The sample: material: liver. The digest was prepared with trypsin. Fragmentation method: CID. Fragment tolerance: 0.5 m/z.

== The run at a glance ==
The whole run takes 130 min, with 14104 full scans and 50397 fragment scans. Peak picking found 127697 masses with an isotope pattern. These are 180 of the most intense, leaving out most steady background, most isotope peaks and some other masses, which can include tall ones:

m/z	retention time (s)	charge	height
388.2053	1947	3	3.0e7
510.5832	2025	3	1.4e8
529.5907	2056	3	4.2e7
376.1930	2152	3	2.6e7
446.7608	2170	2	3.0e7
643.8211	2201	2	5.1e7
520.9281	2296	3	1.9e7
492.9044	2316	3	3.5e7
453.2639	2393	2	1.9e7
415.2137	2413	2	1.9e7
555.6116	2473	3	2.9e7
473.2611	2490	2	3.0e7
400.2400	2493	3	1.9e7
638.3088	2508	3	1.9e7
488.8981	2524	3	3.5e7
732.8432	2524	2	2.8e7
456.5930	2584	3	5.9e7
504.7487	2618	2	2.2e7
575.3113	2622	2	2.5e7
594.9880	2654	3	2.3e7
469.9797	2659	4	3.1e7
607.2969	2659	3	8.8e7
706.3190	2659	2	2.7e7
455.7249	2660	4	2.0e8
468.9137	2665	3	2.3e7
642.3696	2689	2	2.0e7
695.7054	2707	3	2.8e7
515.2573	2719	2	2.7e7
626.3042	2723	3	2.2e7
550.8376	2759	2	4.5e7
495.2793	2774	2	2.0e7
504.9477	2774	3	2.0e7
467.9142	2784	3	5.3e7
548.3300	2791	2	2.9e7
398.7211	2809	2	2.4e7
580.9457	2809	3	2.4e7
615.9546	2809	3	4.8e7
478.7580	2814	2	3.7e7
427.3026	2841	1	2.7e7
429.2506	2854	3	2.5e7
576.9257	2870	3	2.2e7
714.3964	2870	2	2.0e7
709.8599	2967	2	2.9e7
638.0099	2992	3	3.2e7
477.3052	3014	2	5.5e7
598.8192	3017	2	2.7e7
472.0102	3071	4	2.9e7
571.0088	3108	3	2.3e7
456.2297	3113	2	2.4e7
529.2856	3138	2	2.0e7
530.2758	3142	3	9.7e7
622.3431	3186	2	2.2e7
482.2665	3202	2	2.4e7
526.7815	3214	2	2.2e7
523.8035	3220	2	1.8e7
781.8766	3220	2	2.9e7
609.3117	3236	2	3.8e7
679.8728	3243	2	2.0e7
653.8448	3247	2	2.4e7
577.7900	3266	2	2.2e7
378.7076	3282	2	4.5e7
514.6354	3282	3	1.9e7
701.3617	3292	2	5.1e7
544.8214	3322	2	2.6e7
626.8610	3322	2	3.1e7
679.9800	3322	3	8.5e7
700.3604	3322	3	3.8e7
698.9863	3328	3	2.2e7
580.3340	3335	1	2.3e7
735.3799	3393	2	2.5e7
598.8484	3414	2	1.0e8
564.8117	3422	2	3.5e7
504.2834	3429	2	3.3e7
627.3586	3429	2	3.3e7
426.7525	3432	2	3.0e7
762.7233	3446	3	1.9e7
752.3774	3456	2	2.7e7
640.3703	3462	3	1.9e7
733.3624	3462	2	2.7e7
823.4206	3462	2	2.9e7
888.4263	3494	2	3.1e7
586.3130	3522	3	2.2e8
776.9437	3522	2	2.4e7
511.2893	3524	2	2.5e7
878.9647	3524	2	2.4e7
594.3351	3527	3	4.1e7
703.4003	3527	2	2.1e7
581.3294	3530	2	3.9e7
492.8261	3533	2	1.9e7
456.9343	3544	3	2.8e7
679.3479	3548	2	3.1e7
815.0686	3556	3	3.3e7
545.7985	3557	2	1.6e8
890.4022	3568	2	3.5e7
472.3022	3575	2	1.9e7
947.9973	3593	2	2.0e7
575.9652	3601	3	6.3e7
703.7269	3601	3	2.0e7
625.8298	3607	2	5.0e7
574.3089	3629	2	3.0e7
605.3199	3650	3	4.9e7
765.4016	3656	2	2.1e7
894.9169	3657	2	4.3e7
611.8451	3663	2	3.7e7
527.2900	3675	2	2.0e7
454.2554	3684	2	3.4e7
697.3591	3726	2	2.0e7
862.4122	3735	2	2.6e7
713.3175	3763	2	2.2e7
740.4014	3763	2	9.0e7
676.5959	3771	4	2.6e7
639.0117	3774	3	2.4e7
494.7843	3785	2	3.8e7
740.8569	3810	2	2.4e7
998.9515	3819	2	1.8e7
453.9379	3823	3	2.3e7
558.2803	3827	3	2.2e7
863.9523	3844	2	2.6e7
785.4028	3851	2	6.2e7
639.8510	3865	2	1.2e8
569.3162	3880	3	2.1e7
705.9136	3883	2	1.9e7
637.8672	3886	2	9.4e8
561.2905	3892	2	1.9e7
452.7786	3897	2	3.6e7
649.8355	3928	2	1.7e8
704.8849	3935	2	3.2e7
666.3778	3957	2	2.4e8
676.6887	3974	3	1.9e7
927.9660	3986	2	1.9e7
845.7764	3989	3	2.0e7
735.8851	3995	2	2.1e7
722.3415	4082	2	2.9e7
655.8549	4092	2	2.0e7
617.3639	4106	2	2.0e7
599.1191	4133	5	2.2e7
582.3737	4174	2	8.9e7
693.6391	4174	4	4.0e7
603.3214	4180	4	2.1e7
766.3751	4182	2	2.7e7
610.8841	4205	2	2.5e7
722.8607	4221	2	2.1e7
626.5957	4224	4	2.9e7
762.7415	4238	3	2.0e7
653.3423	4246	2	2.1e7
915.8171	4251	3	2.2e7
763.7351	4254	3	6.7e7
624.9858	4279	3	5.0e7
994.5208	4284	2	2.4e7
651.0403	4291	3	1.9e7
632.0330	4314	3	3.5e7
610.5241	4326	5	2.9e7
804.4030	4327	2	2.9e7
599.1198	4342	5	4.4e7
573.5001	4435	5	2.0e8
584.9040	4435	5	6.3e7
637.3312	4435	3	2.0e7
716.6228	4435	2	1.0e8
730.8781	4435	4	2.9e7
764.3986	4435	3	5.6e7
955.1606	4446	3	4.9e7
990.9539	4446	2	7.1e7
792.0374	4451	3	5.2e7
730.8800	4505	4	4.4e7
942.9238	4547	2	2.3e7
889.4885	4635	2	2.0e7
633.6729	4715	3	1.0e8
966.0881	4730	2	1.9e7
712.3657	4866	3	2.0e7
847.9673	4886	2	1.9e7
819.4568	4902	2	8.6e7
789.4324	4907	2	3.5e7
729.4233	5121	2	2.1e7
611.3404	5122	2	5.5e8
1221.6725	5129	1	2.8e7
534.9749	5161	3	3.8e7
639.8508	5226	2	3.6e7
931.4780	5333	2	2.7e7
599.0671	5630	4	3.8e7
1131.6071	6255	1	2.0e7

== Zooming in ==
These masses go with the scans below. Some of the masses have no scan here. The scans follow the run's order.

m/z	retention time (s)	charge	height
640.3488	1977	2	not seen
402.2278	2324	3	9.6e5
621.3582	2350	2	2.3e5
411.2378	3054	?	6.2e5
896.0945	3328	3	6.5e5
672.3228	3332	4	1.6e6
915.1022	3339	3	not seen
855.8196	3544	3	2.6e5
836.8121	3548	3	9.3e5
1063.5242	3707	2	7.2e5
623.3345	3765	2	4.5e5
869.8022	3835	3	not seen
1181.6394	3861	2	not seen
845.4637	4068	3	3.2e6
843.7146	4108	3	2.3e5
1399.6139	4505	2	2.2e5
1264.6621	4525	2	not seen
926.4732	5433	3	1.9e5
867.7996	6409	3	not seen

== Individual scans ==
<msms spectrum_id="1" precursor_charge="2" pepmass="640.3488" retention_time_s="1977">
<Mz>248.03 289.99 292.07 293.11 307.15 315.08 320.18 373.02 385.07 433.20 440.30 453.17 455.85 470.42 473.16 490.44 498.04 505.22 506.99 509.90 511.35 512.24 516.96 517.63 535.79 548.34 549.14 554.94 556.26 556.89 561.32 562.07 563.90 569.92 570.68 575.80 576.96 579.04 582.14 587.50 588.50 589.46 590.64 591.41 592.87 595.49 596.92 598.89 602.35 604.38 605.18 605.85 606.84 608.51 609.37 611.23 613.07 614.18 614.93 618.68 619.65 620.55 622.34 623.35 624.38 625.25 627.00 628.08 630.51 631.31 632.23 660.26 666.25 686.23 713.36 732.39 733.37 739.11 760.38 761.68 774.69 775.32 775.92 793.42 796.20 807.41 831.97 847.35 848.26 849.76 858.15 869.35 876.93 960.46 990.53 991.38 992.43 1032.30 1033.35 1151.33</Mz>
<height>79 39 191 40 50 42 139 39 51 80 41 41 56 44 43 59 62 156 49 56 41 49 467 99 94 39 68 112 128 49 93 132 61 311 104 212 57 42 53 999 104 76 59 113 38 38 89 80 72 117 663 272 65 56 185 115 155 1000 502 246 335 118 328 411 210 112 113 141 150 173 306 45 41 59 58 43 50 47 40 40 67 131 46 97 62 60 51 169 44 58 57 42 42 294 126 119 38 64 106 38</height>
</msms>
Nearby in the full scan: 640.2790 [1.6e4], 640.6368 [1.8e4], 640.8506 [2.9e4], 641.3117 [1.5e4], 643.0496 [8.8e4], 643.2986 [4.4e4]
Proposed sequence: [Carbamidomethyl]-VYINLDKETK
Certainty: 65%
Peak identities: 248.03 [y2], 292.07 [a2], 320.18 [b2], 433.20 [b3], 505.22 [y4], 516.96 [b8²⁺], 631.31 [precursor-H2O²⁺], 660.26 [b5], 733.37 [y6], 775.32 [b6], 847.35 [y7], 848.26 [y7 13C], 960.46 [y8]

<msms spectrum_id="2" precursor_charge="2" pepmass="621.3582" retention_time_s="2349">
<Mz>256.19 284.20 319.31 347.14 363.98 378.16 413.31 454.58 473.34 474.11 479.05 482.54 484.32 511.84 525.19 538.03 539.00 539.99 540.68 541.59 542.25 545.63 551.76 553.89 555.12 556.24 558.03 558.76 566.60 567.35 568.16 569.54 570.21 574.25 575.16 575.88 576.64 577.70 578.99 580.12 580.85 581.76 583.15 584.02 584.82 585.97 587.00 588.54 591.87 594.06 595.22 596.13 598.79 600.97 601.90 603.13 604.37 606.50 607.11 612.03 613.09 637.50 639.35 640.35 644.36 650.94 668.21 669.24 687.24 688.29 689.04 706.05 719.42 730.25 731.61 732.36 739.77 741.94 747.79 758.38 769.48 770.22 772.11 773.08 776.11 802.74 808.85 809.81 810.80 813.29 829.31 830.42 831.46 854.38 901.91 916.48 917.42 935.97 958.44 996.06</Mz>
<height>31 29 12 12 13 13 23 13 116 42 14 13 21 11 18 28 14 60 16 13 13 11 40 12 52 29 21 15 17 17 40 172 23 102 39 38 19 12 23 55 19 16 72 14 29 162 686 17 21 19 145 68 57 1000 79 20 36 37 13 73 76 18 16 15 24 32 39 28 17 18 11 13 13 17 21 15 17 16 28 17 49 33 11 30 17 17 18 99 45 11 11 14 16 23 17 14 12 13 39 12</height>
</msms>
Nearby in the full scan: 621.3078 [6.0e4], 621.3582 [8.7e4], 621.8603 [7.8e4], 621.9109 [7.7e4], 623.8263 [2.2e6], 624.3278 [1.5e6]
Proposed sequence: [Carbamidomethyl]-LLEAAITPQTK
Certainty: 40%
Peak identities: 256.19 [a2], 284.20 [b2], 413.31 [b3], 473.34 [y4], 484.32 [b4], 555.12 [b5], 574.25 [y5], 575.16 [y5 13C], 668.21 [b6], 769.48 [b7], 958.44 [y9]

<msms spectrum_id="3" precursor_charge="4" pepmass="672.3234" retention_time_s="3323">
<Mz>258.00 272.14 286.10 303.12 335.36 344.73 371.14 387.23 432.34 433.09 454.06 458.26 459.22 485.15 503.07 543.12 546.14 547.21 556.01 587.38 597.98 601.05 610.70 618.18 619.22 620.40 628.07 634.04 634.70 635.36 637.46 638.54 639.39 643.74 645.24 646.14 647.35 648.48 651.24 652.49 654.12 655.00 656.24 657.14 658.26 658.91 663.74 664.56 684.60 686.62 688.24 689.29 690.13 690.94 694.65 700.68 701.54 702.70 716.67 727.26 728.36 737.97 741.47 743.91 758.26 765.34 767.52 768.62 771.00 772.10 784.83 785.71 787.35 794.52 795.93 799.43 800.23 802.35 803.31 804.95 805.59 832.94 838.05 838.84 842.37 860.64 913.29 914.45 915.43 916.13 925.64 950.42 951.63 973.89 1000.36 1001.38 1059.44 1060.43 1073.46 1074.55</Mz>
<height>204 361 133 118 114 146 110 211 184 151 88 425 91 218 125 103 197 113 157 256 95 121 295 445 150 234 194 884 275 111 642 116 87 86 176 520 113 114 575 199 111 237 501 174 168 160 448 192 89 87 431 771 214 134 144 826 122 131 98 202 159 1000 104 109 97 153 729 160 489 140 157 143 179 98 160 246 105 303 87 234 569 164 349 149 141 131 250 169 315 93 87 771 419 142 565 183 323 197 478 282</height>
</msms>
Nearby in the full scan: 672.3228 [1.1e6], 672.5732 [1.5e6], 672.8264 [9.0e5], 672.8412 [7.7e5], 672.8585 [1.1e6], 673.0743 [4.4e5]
Proposed sequence: GYFEDRRPSANC[Carbamidomethyl]DPYAVTEAIVR
Certainty: 99%
Peak identities: 387.23 [y3], 458.26 [y4], 459.22 [y4 13C], 587.38 [y5], 634.04 [b16³⁺], 688.24 [y6], 727.26 [b12²⁺], 767.52 [b20³⁺], 784.83 [b13²⁺], 787.35 [y7], 950.42 [b16²⁺], 1000.36 [b17²⁺]

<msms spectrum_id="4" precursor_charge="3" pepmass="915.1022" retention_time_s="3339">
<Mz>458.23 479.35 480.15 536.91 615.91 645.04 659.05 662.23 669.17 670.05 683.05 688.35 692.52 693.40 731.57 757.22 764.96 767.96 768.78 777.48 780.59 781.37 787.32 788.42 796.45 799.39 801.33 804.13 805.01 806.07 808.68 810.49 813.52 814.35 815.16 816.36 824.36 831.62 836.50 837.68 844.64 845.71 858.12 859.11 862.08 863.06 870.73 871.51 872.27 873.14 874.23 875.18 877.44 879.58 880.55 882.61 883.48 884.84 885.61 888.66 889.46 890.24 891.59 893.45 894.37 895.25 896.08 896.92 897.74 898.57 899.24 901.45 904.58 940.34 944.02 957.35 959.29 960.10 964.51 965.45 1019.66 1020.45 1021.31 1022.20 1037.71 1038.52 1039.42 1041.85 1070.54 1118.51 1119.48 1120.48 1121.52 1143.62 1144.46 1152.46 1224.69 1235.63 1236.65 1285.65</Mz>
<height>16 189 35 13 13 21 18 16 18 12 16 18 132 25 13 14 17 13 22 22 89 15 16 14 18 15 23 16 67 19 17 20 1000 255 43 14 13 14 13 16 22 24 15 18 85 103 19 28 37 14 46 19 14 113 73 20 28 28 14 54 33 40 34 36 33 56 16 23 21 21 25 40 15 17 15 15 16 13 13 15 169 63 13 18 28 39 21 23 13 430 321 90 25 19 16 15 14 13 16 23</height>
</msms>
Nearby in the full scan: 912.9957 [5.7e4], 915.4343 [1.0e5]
Proposed sequence: unknown

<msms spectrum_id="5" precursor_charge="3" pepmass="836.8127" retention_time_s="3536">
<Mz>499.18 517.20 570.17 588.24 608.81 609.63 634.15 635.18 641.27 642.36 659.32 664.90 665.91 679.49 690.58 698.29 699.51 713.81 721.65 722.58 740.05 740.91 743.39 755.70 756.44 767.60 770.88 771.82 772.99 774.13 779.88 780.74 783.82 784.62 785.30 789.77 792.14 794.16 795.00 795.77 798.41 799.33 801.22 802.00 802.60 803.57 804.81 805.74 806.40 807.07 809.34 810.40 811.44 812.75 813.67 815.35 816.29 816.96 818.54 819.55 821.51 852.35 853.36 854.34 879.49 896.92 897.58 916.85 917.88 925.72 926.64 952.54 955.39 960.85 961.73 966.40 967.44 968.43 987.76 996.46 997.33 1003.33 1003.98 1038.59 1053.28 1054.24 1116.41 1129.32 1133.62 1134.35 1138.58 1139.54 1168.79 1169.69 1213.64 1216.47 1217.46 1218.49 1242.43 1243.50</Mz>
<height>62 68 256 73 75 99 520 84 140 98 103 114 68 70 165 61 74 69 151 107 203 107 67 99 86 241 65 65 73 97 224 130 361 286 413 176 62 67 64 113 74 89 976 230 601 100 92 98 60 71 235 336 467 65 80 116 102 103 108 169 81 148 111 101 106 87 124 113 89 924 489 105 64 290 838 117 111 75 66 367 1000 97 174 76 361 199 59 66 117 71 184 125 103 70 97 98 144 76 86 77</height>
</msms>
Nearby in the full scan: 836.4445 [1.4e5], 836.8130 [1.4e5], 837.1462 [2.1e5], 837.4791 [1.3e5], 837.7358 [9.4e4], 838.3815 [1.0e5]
Proposed sequence: TAAC[Carbamidomethyl]LAAGNTVVIKPAQVTPLTALK
Certainty: 98%
Peak identities: 499.18 [b5-H2O], 517.20 [b5], 588.24 [b6], 634.15 [y12²⁺], 641.27 [b7-H2O or y19³⁺], 659.32 [b7], 690.58 [y13²⁺], 698.29 [b8-H2O], 740.05 [y14²⁺], 743.39 [y7], 789.77 [y15²⁺], 925.72 [y18²⁺], 996.46 [y20²⁺], 1053.28 [y21²⁺], 1138.58 [y11], 1139.54 [y11 13C], 1168.79 [y23²⁺]

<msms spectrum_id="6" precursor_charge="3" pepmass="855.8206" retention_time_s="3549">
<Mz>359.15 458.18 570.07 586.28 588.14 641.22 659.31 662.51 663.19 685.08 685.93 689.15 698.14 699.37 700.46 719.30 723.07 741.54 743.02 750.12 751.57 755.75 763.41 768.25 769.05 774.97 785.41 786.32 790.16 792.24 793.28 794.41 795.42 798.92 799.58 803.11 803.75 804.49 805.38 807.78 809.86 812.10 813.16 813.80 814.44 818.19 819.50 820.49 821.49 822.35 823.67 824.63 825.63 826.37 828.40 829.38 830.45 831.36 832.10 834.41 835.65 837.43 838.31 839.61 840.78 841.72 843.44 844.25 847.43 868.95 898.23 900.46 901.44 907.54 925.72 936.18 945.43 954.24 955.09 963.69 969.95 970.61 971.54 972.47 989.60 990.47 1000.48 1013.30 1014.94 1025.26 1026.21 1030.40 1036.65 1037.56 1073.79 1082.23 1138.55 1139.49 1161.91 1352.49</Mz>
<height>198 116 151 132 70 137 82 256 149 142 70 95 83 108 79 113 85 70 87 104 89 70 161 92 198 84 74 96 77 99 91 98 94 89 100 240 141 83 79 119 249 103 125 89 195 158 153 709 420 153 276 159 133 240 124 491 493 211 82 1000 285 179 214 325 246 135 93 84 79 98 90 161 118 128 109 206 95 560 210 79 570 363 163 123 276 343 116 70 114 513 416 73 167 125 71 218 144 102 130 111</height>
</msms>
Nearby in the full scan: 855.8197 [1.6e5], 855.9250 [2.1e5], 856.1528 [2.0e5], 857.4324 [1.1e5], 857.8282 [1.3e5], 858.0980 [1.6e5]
Against scan 5, the neutral mass is about 57.02 Da heavier. Recurring here: that scan's b6, b7 and y11. Moved by the same mass, divided by the ion's charge: scan 5's y12²⁺ to 662.51, y15²⁺ to 818.19, y18²⁺ to 954.24, y20²⁺ to 1025.26.
Proposed sequence: TAAC[Carbamidomethyl]LAAGNTVVIK[Carbamidomethyl]PAQVTPLTALK
Certainty: 70%
Peak identities: 588.14 [b6], 659.31 [b7], 662.51 [y12²⁺], 818.19 [y15²⁺], 830.45 [b9], 831.36 [b9 13C], 925.72 [y17²⁺], 954.24 [y18²⁺], 970.61 [y9], 971.54 [y9 13C], 989.60 [y19²⁺], 1025.26 [y20²⁺], 1030.40 [b11], 1138.55 [y11], 1139.49 [y11 13C], 1161.91 [y22²⁺]

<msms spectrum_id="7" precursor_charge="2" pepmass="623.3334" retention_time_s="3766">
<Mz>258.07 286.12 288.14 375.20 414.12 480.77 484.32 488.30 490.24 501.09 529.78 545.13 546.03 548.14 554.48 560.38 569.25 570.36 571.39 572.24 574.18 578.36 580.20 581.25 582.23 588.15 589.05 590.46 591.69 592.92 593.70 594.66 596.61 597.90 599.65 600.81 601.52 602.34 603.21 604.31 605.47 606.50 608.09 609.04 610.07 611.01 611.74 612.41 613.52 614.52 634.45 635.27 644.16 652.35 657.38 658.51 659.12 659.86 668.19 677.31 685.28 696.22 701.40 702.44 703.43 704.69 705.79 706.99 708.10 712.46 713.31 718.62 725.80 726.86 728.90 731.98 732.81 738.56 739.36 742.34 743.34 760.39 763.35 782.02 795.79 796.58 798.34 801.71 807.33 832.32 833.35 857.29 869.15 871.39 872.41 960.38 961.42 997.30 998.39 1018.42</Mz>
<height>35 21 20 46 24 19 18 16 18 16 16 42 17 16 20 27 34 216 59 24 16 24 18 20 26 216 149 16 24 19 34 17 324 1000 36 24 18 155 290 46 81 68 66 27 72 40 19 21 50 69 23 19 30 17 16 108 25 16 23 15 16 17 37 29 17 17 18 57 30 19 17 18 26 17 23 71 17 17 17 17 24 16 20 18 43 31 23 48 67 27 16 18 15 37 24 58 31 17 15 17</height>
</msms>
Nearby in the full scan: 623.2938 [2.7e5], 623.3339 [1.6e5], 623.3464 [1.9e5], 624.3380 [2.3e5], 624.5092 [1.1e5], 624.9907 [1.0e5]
Proposed sequence: [Carbamidomethyl]-DLQMVNISLR
Certainty: 40%
Peak identities: 258.07 [a2], 286.12 [b2], 375.20 [y3], 414.12 [b3], 545.13 [b4], 546.03 [b4 13C], 602.34 [y5], 644.16 [b5], 701.40 [y6], 832.32 [y7], 833.35 [y7 13C], 871.39 [b7], 872.41 [b7 13C], 960.38 [y8], 961.42 [y8 13C]

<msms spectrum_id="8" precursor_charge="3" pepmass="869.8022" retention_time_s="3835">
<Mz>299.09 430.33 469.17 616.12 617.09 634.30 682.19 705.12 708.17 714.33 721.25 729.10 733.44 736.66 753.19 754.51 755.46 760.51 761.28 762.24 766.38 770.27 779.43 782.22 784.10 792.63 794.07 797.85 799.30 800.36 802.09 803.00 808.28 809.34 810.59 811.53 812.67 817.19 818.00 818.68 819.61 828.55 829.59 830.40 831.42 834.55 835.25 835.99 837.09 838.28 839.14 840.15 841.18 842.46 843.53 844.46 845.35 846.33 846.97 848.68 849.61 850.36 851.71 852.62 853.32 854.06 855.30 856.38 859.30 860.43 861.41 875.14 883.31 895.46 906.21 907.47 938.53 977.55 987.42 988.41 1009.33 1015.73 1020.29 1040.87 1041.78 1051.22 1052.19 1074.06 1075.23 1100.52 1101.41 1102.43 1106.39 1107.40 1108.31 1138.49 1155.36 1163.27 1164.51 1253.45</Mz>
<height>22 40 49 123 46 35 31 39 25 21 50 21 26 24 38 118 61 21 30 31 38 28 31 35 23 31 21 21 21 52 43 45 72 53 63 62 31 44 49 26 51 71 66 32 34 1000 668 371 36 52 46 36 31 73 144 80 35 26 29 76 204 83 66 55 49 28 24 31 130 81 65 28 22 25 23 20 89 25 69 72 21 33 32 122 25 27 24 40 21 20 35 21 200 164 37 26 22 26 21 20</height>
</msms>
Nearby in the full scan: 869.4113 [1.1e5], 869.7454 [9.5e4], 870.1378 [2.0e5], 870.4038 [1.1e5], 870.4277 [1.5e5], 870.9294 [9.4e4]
Proposed sequence: [Carbamidomethyl]-LKPEQLGDISVGNVLQPGAGAIM[Oxidation]AR
Certainty: 70%
Peak identities: 299.09 [b2], 616.12 [y6-H2O], 617.09 [y6-H2O 13C], 634.30 [y6], 754.51 [b14²⁺], 762.24 [y8], 766.38 [b6], 835.25 [y17²⁺], 859.30 [y9], 860.43 [y9 13C], 938.53 [b8], 1100.52 [y11], 1106.39 [y22²⁺], 1138.49 [b10]

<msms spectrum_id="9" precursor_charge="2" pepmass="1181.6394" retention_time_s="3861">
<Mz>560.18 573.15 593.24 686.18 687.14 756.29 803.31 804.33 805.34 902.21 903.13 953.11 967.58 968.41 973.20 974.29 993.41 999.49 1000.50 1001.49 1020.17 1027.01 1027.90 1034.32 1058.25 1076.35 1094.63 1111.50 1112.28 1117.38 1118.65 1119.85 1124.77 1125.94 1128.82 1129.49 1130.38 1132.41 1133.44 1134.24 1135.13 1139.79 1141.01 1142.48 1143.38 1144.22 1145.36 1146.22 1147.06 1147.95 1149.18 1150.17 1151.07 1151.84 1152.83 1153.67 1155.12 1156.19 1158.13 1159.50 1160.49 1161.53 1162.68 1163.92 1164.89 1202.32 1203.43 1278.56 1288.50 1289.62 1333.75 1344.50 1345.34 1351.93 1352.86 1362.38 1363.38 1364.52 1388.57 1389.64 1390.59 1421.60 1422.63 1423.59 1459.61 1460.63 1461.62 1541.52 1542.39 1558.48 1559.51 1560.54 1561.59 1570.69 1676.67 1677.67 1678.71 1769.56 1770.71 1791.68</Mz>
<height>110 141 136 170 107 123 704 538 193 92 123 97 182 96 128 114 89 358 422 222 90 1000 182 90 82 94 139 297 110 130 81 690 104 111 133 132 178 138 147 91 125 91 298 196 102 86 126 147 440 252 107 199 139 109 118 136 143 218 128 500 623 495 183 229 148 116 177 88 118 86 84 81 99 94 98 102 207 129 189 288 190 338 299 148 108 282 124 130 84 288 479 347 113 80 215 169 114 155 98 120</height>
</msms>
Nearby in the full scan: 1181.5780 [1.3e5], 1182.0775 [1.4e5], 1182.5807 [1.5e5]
Proposed sequence: unassigned

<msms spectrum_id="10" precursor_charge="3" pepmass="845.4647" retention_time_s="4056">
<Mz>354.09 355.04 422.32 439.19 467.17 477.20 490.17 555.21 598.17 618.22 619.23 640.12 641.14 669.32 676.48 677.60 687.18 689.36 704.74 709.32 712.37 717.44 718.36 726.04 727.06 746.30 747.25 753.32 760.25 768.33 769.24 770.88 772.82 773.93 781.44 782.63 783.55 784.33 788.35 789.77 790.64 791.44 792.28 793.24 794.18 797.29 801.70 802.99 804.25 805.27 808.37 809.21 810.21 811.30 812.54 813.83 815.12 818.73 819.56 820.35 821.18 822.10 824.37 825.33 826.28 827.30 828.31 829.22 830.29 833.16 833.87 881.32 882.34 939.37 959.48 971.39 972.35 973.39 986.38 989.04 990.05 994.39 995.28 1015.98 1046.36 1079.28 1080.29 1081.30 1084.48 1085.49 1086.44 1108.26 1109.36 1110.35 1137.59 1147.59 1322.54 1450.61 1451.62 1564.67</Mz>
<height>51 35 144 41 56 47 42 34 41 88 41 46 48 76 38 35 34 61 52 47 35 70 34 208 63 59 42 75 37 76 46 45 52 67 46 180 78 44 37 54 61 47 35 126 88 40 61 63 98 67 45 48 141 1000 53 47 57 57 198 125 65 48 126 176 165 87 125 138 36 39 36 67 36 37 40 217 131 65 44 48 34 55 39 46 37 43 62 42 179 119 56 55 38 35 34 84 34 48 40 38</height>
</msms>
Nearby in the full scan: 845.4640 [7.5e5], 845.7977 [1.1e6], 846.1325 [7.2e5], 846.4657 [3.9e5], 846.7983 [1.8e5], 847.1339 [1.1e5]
Proposed sequence: LKPEQLGDISVGNVLQPGAGAIMAR
Certainty: 99%
Peak identities: 422.32 [y9²⁺], 490.17 [y4], 618.22 [y6], 689.36 [y7], 709.32 [b6], 726.04 [b14²⁺], 746.30 [y8], 770.88 [y16²⁺], 782.63 [b15²⁺], 825.33 [y9-H2O], 881.32 [b8], 882.34 [b8 13C], 971.39 [y10], 972.35 [y10 13C], 994.39 [b9], 995.28 [b9 13C], 1084.48 [y11], 1085.49 [y11 13C], 1147.59 [y23²⁺], 1450.61 [b14], 1451.62 [b14 13C]

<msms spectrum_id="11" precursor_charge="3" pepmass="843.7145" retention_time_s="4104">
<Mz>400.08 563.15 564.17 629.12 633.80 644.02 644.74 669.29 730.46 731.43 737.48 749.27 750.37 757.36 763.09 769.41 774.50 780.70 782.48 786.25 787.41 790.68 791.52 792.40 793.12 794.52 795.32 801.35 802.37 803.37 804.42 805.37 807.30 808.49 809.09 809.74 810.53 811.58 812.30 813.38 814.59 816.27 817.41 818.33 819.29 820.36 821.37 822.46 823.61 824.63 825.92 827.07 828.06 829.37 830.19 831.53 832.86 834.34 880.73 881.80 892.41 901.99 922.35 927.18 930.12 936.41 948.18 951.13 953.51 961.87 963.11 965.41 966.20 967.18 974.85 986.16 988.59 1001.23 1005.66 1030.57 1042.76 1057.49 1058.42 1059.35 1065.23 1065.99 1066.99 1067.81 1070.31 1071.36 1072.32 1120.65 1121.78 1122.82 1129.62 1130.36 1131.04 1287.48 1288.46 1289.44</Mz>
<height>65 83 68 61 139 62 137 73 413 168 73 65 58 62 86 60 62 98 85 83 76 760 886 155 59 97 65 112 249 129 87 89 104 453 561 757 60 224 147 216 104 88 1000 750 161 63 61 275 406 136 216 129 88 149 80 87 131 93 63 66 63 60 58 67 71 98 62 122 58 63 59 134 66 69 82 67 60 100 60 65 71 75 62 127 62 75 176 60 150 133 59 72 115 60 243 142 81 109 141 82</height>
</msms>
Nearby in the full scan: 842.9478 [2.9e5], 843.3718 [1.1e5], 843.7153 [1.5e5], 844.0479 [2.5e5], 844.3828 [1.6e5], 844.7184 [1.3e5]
Proposed sequence: [Carbamidomethyl]-GTWEKPGDAAPMGYDFWYQPR
Certainty: 35%
Peak identities: 563.15 [y4], 730.46 [y11²⁺], 749.27 [y5], 801.35 [y13²⁺], 808.49 [b15-H2O²⁺], 813.38 [b7], 817.41 [b15²⁺], 936.41 [y16²⁺], 1070.31 [b10], 1129.62 [b19²⁺]

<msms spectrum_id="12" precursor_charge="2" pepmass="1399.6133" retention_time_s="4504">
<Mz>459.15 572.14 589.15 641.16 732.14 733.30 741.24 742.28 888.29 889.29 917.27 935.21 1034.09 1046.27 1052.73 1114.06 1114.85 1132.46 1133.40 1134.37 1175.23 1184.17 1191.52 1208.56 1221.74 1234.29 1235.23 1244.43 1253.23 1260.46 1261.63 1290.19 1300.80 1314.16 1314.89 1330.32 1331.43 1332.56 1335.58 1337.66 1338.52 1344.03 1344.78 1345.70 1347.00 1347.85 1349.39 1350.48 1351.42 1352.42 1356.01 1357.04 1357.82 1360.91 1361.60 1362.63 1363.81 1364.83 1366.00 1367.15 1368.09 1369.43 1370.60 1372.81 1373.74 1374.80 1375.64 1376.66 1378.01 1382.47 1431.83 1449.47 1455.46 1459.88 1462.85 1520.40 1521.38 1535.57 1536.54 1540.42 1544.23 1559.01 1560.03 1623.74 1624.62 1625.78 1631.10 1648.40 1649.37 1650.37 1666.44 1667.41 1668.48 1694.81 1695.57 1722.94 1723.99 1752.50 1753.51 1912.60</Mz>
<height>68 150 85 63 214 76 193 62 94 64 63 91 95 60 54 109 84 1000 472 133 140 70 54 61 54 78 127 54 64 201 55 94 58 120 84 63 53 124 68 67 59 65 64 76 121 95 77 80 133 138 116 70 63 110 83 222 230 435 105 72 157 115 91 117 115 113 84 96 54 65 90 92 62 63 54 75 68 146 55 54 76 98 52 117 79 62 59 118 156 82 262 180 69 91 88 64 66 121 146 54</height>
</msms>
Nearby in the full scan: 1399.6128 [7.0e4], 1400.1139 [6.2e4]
Proposed sequence: [Carbamidomethyl]-LC[Carbamidomethyl]QLC[Carbamidomethyl]PGC[Carbamidomethyl]GC[Carbamidomethyl]SSTQPFFGYVGAFK
Certainty: 90%
Peak identities: 459.15 [b3], 572.14 [b4], 732.14 [b5], 733.30 [b5 13C], 741.24 [y7], 742.28 [y7 13C], 888.29 [y8], 889.29 [y8 13C], 1034.09 [y19²⁺], 1046.27 [b8], 1114.06 [y20²⁺], 1132.46 [y10], 1133.40 [y10 13C], 1234.29 [y22²⁺], 1235.23 [a10], 1260.46 [y11], 1261.63 [y11 13C], 1314.89 [y23²⁺], 1350.48 [b11], 1361.60 [y12], 1520.40 [b13-H2O], 1535.57 [y14], 1536.54 [y14 13C], 1648.40 [b14-H2O], 1649.37 [b14-NH3], 1650.37 [b14-NH3 13C], 1666.44 [b14], 1667.41 [b14 13C], 1752.50 [y16], 1753.51 [y16 13C], 1912.60 [y17]

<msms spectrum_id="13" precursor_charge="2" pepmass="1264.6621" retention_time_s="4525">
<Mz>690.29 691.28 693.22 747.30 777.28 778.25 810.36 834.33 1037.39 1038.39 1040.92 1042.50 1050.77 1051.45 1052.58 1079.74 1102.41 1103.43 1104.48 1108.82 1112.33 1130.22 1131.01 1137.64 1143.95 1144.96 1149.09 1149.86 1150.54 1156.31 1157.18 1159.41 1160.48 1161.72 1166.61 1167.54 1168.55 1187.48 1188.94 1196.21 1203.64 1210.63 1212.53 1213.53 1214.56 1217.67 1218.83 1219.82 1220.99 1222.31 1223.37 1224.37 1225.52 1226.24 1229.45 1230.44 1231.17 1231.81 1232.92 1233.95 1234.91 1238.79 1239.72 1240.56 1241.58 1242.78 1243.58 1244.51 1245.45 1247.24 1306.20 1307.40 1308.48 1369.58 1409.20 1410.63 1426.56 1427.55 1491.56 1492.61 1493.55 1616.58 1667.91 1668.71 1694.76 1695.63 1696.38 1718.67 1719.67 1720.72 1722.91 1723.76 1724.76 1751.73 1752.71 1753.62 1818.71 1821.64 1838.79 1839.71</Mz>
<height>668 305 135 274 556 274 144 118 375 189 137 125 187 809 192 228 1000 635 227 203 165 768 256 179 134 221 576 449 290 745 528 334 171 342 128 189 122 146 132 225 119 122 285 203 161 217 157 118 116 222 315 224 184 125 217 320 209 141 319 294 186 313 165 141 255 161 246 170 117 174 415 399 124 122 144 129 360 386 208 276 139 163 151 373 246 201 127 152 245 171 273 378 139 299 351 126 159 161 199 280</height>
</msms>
Proposed sequence: [Carbamidomethyl]-LAADPSVVNLGQGFPDISPPSYVK
Certainty: 40%
Peak identities: 690.29 [y6], 691.28 [y6 13C], 693.22 [b7-H2O], 777.28 [y7], 778.25 [y7 13C], 810.36 [b8], 1037.39 [b10], 1038.39 [b10 13C], 1051.45 [y20²⁺], 1102.41 [y10], 1103.43 [y10 13C], 1143.95 [y22²⁺], 1426.56 [b14], 1427.55 [b14 13C], 1491.56 [y14], 1718.67 [y16], 1751.73 [b17], 1752.71 [b17 13C], 1838.79 [b18], 1839.71 [b18 13C]

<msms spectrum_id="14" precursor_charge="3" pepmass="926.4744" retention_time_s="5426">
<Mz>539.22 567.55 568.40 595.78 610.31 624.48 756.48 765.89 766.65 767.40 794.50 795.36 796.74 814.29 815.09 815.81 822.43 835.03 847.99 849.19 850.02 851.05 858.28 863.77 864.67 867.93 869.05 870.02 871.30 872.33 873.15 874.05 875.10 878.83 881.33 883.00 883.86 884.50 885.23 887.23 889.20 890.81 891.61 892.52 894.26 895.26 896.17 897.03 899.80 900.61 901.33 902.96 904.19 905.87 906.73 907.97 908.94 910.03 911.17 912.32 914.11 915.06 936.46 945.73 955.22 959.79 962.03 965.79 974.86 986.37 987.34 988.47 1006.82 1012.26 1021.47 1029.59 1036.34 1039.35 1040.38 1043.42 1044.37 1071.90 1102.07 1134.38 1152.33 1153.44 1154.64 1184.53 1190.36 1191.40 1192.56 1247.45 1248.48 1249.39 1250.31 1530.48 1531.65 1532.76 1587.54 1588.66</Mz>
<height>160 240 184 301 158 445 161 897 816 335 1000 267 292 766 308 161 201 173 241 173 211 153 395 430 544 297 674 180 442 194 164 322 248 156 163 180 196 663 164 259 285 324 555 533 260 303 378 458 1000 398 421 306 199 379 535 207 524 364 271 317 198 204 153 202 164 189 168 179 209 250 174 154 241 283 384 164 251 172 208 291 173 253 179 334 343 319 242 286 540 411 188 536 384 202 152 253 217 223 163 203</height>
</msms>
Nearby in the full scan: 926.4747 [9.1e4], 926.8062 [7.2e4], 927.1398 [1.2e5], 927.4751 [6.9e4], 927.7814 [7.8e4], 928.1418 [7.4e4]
Proposed sequence: no confident match

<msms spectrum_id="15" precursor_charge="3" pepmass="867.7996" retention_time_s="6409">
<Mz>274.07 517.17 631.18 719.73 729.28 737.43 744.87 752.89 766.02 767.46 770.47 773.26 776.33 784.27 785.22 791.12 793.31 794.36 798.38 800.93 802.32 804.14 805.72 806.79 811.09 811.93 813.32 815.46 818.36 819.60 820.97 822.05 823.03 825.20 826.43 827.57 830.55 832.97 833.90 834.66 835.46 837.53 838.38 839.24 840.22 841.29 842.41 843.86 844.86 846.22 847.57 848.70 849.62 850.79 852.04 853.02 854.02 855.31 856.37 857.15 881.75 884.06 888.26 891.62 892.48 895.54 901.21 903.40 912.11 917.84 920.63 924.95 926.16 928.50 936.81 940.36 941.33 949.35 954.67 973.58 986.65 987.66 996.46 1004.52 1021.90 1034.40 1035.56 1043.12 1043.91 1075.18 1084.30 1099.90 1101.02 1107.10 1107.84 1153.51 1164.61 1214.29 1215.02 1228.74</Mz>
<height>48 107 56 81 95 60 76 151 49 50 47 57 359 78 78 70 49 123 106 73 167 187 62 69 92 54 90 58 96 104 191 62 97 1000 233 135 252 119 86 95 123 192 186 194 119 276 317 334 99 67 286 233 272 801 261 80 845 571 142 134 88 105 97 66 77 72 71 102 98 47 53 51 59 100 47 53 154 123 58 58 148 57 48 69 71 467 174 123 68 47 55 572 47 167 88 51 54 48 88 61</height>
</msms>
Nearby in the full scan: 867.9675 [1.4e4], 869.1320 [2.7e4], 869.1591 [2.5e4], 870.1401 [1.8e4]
Proposed sequence: [Carbamidomethyl]-GGFKNTTPDELLSAVLTAVLQDVR
Certainty: 40%
Peak identities: 274.07 [y2], 517.17 [y4], 729.28 [y6], 744.87 [b14²⁺], 794.36 [b15²⁺], 811.09 [y22³⁺], 850.79 [b16²⁺], 986.65 [b19²⁺], 1043.12 [b20²⁺], 1107.10 [b21²⁺], 1164.61 [b22²⁺], 1214.29 [b23²⁺]

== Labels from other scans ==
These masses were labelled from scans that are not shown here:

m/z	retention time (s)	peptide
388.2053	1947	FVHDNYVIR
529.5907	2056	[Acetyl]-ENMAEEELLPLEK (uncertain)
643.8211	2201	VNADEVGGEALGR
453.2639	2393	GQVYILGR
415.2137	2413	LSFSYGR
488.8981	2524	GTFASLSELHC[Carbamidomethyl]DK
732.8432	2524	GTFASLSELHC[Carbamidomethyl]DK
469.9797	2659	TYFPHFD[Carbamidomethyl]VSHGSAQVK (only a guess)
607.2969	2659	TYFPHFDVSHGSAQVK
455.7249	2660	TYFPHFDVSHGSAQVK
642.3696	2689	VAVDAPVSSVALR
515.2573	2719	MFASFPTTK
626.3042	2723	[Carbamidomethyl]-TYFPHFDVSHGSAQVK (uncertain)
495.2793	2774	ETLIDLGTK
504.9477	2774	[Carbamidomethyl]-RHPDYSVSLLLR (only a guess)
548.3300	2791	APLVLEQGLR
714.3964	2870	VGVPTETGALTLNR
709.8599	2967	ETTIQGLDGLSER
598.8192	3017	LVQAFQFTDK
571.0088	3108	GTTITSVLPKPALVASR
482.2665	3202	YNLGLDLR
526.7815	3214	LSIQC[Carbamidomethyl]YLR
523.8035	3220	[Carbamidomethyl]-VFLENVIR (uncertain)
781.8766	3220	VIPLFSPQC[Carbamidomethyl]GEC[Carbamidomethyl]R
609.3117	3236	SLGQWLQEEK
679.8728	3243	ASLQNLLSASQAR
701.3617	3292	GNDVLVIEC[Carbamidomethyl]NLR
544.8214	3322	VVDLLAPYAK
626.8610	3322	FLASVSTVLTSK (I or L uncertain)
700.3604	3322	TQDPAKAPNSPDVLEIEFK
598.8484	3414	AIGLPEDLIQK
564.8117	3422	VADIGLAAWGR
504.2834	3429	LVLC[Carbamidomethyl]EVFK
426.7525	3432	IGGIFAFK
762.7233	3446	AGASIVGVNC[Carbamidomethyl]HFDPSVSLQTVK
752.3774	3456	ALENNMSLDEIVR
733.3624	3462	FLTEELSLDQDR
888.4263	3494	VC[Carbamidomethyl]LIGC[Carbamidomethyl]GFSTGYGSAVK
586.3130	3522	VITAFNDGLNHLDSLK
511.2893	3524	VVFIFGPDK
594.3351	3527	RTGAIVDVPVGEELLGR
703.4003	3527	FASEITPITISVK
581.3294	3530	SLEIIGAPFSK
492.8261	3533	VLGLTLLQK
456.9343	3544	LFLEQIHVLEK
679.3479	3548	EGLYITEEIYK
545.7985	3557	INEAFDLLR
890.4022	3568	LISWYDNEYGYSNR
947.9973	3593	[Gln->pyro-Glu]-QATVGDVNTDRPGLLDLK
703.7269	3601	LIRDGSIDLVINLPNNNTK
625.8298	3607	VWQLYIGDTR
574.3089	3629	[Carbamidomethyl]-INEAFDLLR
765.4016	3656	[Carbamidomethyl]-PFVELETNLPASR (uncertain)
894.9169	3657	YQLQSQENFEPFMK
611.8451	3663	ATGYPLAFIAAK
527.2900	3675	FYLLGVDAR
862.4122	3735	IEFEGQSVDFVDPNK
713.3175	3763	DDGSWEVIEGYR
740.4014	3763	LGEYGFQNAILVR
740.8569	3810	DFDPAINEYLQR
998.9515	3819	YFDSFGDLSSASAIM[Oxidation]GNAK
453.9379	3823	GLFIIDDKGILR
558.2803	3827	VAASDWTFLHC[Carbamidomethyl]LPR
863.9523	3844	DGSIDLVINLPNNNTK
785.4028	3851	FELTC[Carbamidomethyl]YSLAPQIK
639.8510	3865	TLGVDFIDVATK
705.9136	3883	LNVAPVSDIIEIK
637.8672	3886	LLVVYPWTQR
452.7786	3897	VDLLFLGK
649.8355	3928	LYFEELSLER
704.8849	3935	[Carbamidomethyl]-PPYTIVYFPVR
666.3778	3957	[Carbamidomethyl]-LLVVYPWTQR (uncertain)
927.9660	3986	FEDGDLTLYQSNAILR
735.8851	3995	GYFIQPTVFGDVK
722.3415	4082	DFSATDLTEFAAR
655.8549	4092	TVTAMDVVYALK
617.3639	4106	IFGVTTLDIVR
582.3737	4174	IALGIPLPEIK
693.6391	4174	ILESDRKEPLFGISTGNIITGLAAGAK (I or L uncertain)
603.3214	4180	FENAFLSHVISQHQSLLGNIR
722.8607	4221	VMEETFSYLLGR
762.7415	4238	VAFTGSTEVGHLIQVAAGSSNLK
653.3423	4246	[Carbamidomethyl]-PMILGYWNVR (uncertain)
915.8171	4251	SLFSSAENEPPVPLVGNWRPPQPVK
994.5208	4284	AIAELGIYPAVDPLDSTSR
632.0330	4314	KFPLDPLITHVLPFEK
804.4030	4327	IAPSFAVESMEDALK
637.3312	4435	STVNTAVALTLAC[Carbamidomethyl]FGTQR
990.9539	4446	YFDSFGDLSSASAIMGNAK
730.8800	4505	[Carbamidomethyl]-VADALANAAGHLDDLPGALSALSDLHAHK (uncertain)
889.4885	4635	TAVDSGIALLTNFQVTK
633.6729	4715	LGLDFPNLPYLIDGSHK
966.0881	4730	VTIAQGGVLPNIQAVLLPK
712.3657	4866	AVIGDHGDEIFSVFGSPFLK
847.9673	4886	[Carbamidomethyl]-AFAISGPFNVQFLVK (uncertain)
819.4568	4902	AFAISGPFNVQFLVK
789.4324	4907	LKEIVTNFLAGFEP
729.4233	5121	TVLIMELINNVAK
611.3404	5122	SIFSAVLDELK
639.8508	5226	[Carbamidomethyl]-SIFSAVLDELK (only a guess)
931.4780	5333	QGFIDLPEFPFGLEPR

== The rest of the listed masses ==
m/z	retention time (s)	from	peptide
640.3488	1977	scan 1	[Carbamidomethyl]-VYINLDKETK (uncertain)
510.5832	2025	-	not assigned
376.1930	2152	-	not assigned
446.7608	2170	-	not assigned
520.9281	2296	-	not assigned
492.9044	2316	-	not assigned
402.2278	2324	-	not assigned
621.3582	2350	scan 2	[Carbamidomethyl]-LLEAAITPQTK (only a guess)
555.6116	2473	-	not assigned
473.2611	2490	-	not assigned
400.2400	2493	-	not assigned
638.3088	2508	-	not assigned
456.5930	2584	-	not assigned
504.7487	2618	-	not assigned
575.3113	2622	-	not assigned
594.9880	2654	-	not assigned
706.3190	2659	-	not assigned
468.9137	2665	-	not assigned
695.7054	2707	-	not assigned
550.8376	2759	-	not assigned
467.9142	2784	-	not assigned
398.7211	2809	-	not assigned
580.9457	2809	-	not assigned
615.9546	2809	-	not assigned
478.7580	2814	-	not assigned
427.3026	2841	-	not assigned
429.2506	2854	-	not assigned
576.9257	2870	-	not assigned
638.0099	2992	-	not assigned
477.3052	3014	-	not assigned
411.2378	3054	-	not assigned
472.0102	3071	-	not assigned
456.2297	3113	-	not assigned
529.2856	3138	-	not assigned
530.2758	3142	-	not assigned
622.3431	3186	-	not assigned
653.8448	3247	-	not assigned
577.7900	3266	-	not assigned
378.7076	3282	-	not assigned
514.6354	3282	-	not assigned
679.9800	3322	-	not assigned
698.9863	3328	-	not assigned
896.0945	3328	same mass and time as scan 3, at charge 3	GYFEDRRPSANC[Carbamidomethyl]DPYAVTEAIVR
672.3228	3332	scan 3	GYFEDRRPSANC[Carbamidomethyl]DPYAVTEAIVR
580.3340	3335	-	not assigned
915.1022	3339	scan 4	not assigned
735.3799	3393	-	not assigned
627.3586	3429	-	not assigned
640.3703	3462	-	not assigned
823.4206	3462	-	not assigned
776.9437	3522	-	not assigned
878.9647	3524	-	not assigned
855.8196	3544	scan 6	TAAC[Carbamidomethyl]LAAGNTVVIK[Carbamidomethyl]PAQVTPLTALK (uncertain)
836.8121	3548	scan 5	TAAC[Carbamidomethyl]LAAGNTVVIKPAQVTPLTALK
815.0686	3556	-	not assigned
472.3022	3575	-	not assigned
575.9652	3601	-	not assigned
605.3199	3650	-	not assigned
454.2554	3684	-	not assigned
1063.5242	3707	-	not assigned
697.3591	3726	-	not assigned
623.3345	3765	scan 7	[Carbamidomethyl]-DLQMVNISLR (only a guess)
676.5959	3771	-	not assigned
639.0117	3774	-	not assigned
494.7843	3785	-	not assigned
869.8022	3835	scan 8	[Carbamidomethyl]-LKPEQLGDISVGNVLQPGAGAIM[Oxidation]AR (uncertain)
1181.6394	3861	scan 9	not assigned
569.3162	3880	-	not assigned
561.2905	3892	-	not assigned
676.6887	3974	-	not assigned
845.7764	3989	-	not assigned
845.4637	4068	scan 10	LKPEQLGDISVGNVLQPGAGAIMAR
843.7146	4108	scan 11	[Carbamidomethyl]-GTWEKPGDAAPMGYDFWYQPR (only a guess)
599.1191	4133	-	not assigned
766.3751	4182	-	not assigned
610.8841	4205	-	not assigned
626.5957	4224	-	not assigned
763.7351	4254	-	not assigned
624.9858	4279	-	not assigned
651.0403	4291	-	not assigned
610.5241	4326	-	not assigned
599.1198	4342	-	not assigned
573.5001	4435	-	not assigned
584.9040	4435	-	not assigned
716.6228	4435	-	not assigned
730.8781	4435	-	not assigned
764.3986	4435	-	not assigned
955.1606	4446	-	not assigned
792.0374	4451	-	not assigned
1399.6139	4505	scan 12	[Carbamidomethyl]-LC[Carbamidomethyl]QLC[Carbamidomethyl]PGC[Carbamidomethyl]GC[Carbamidomethyl]SSTQPFFGYVGAFK
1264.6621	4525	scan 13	[Carbamidomethyl]-LAADPSVVNLGQGFPDISPPSYVK (only a guess)
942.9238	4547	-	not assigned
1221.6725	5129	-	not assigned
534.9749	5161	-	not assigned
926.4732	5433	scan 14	not assigned
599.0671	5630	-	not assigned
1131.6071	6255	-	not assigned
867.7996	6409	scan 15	[Carbamidomethyl]-GGFKNTTPDELLSAVLTAVLQDVR (only a guess)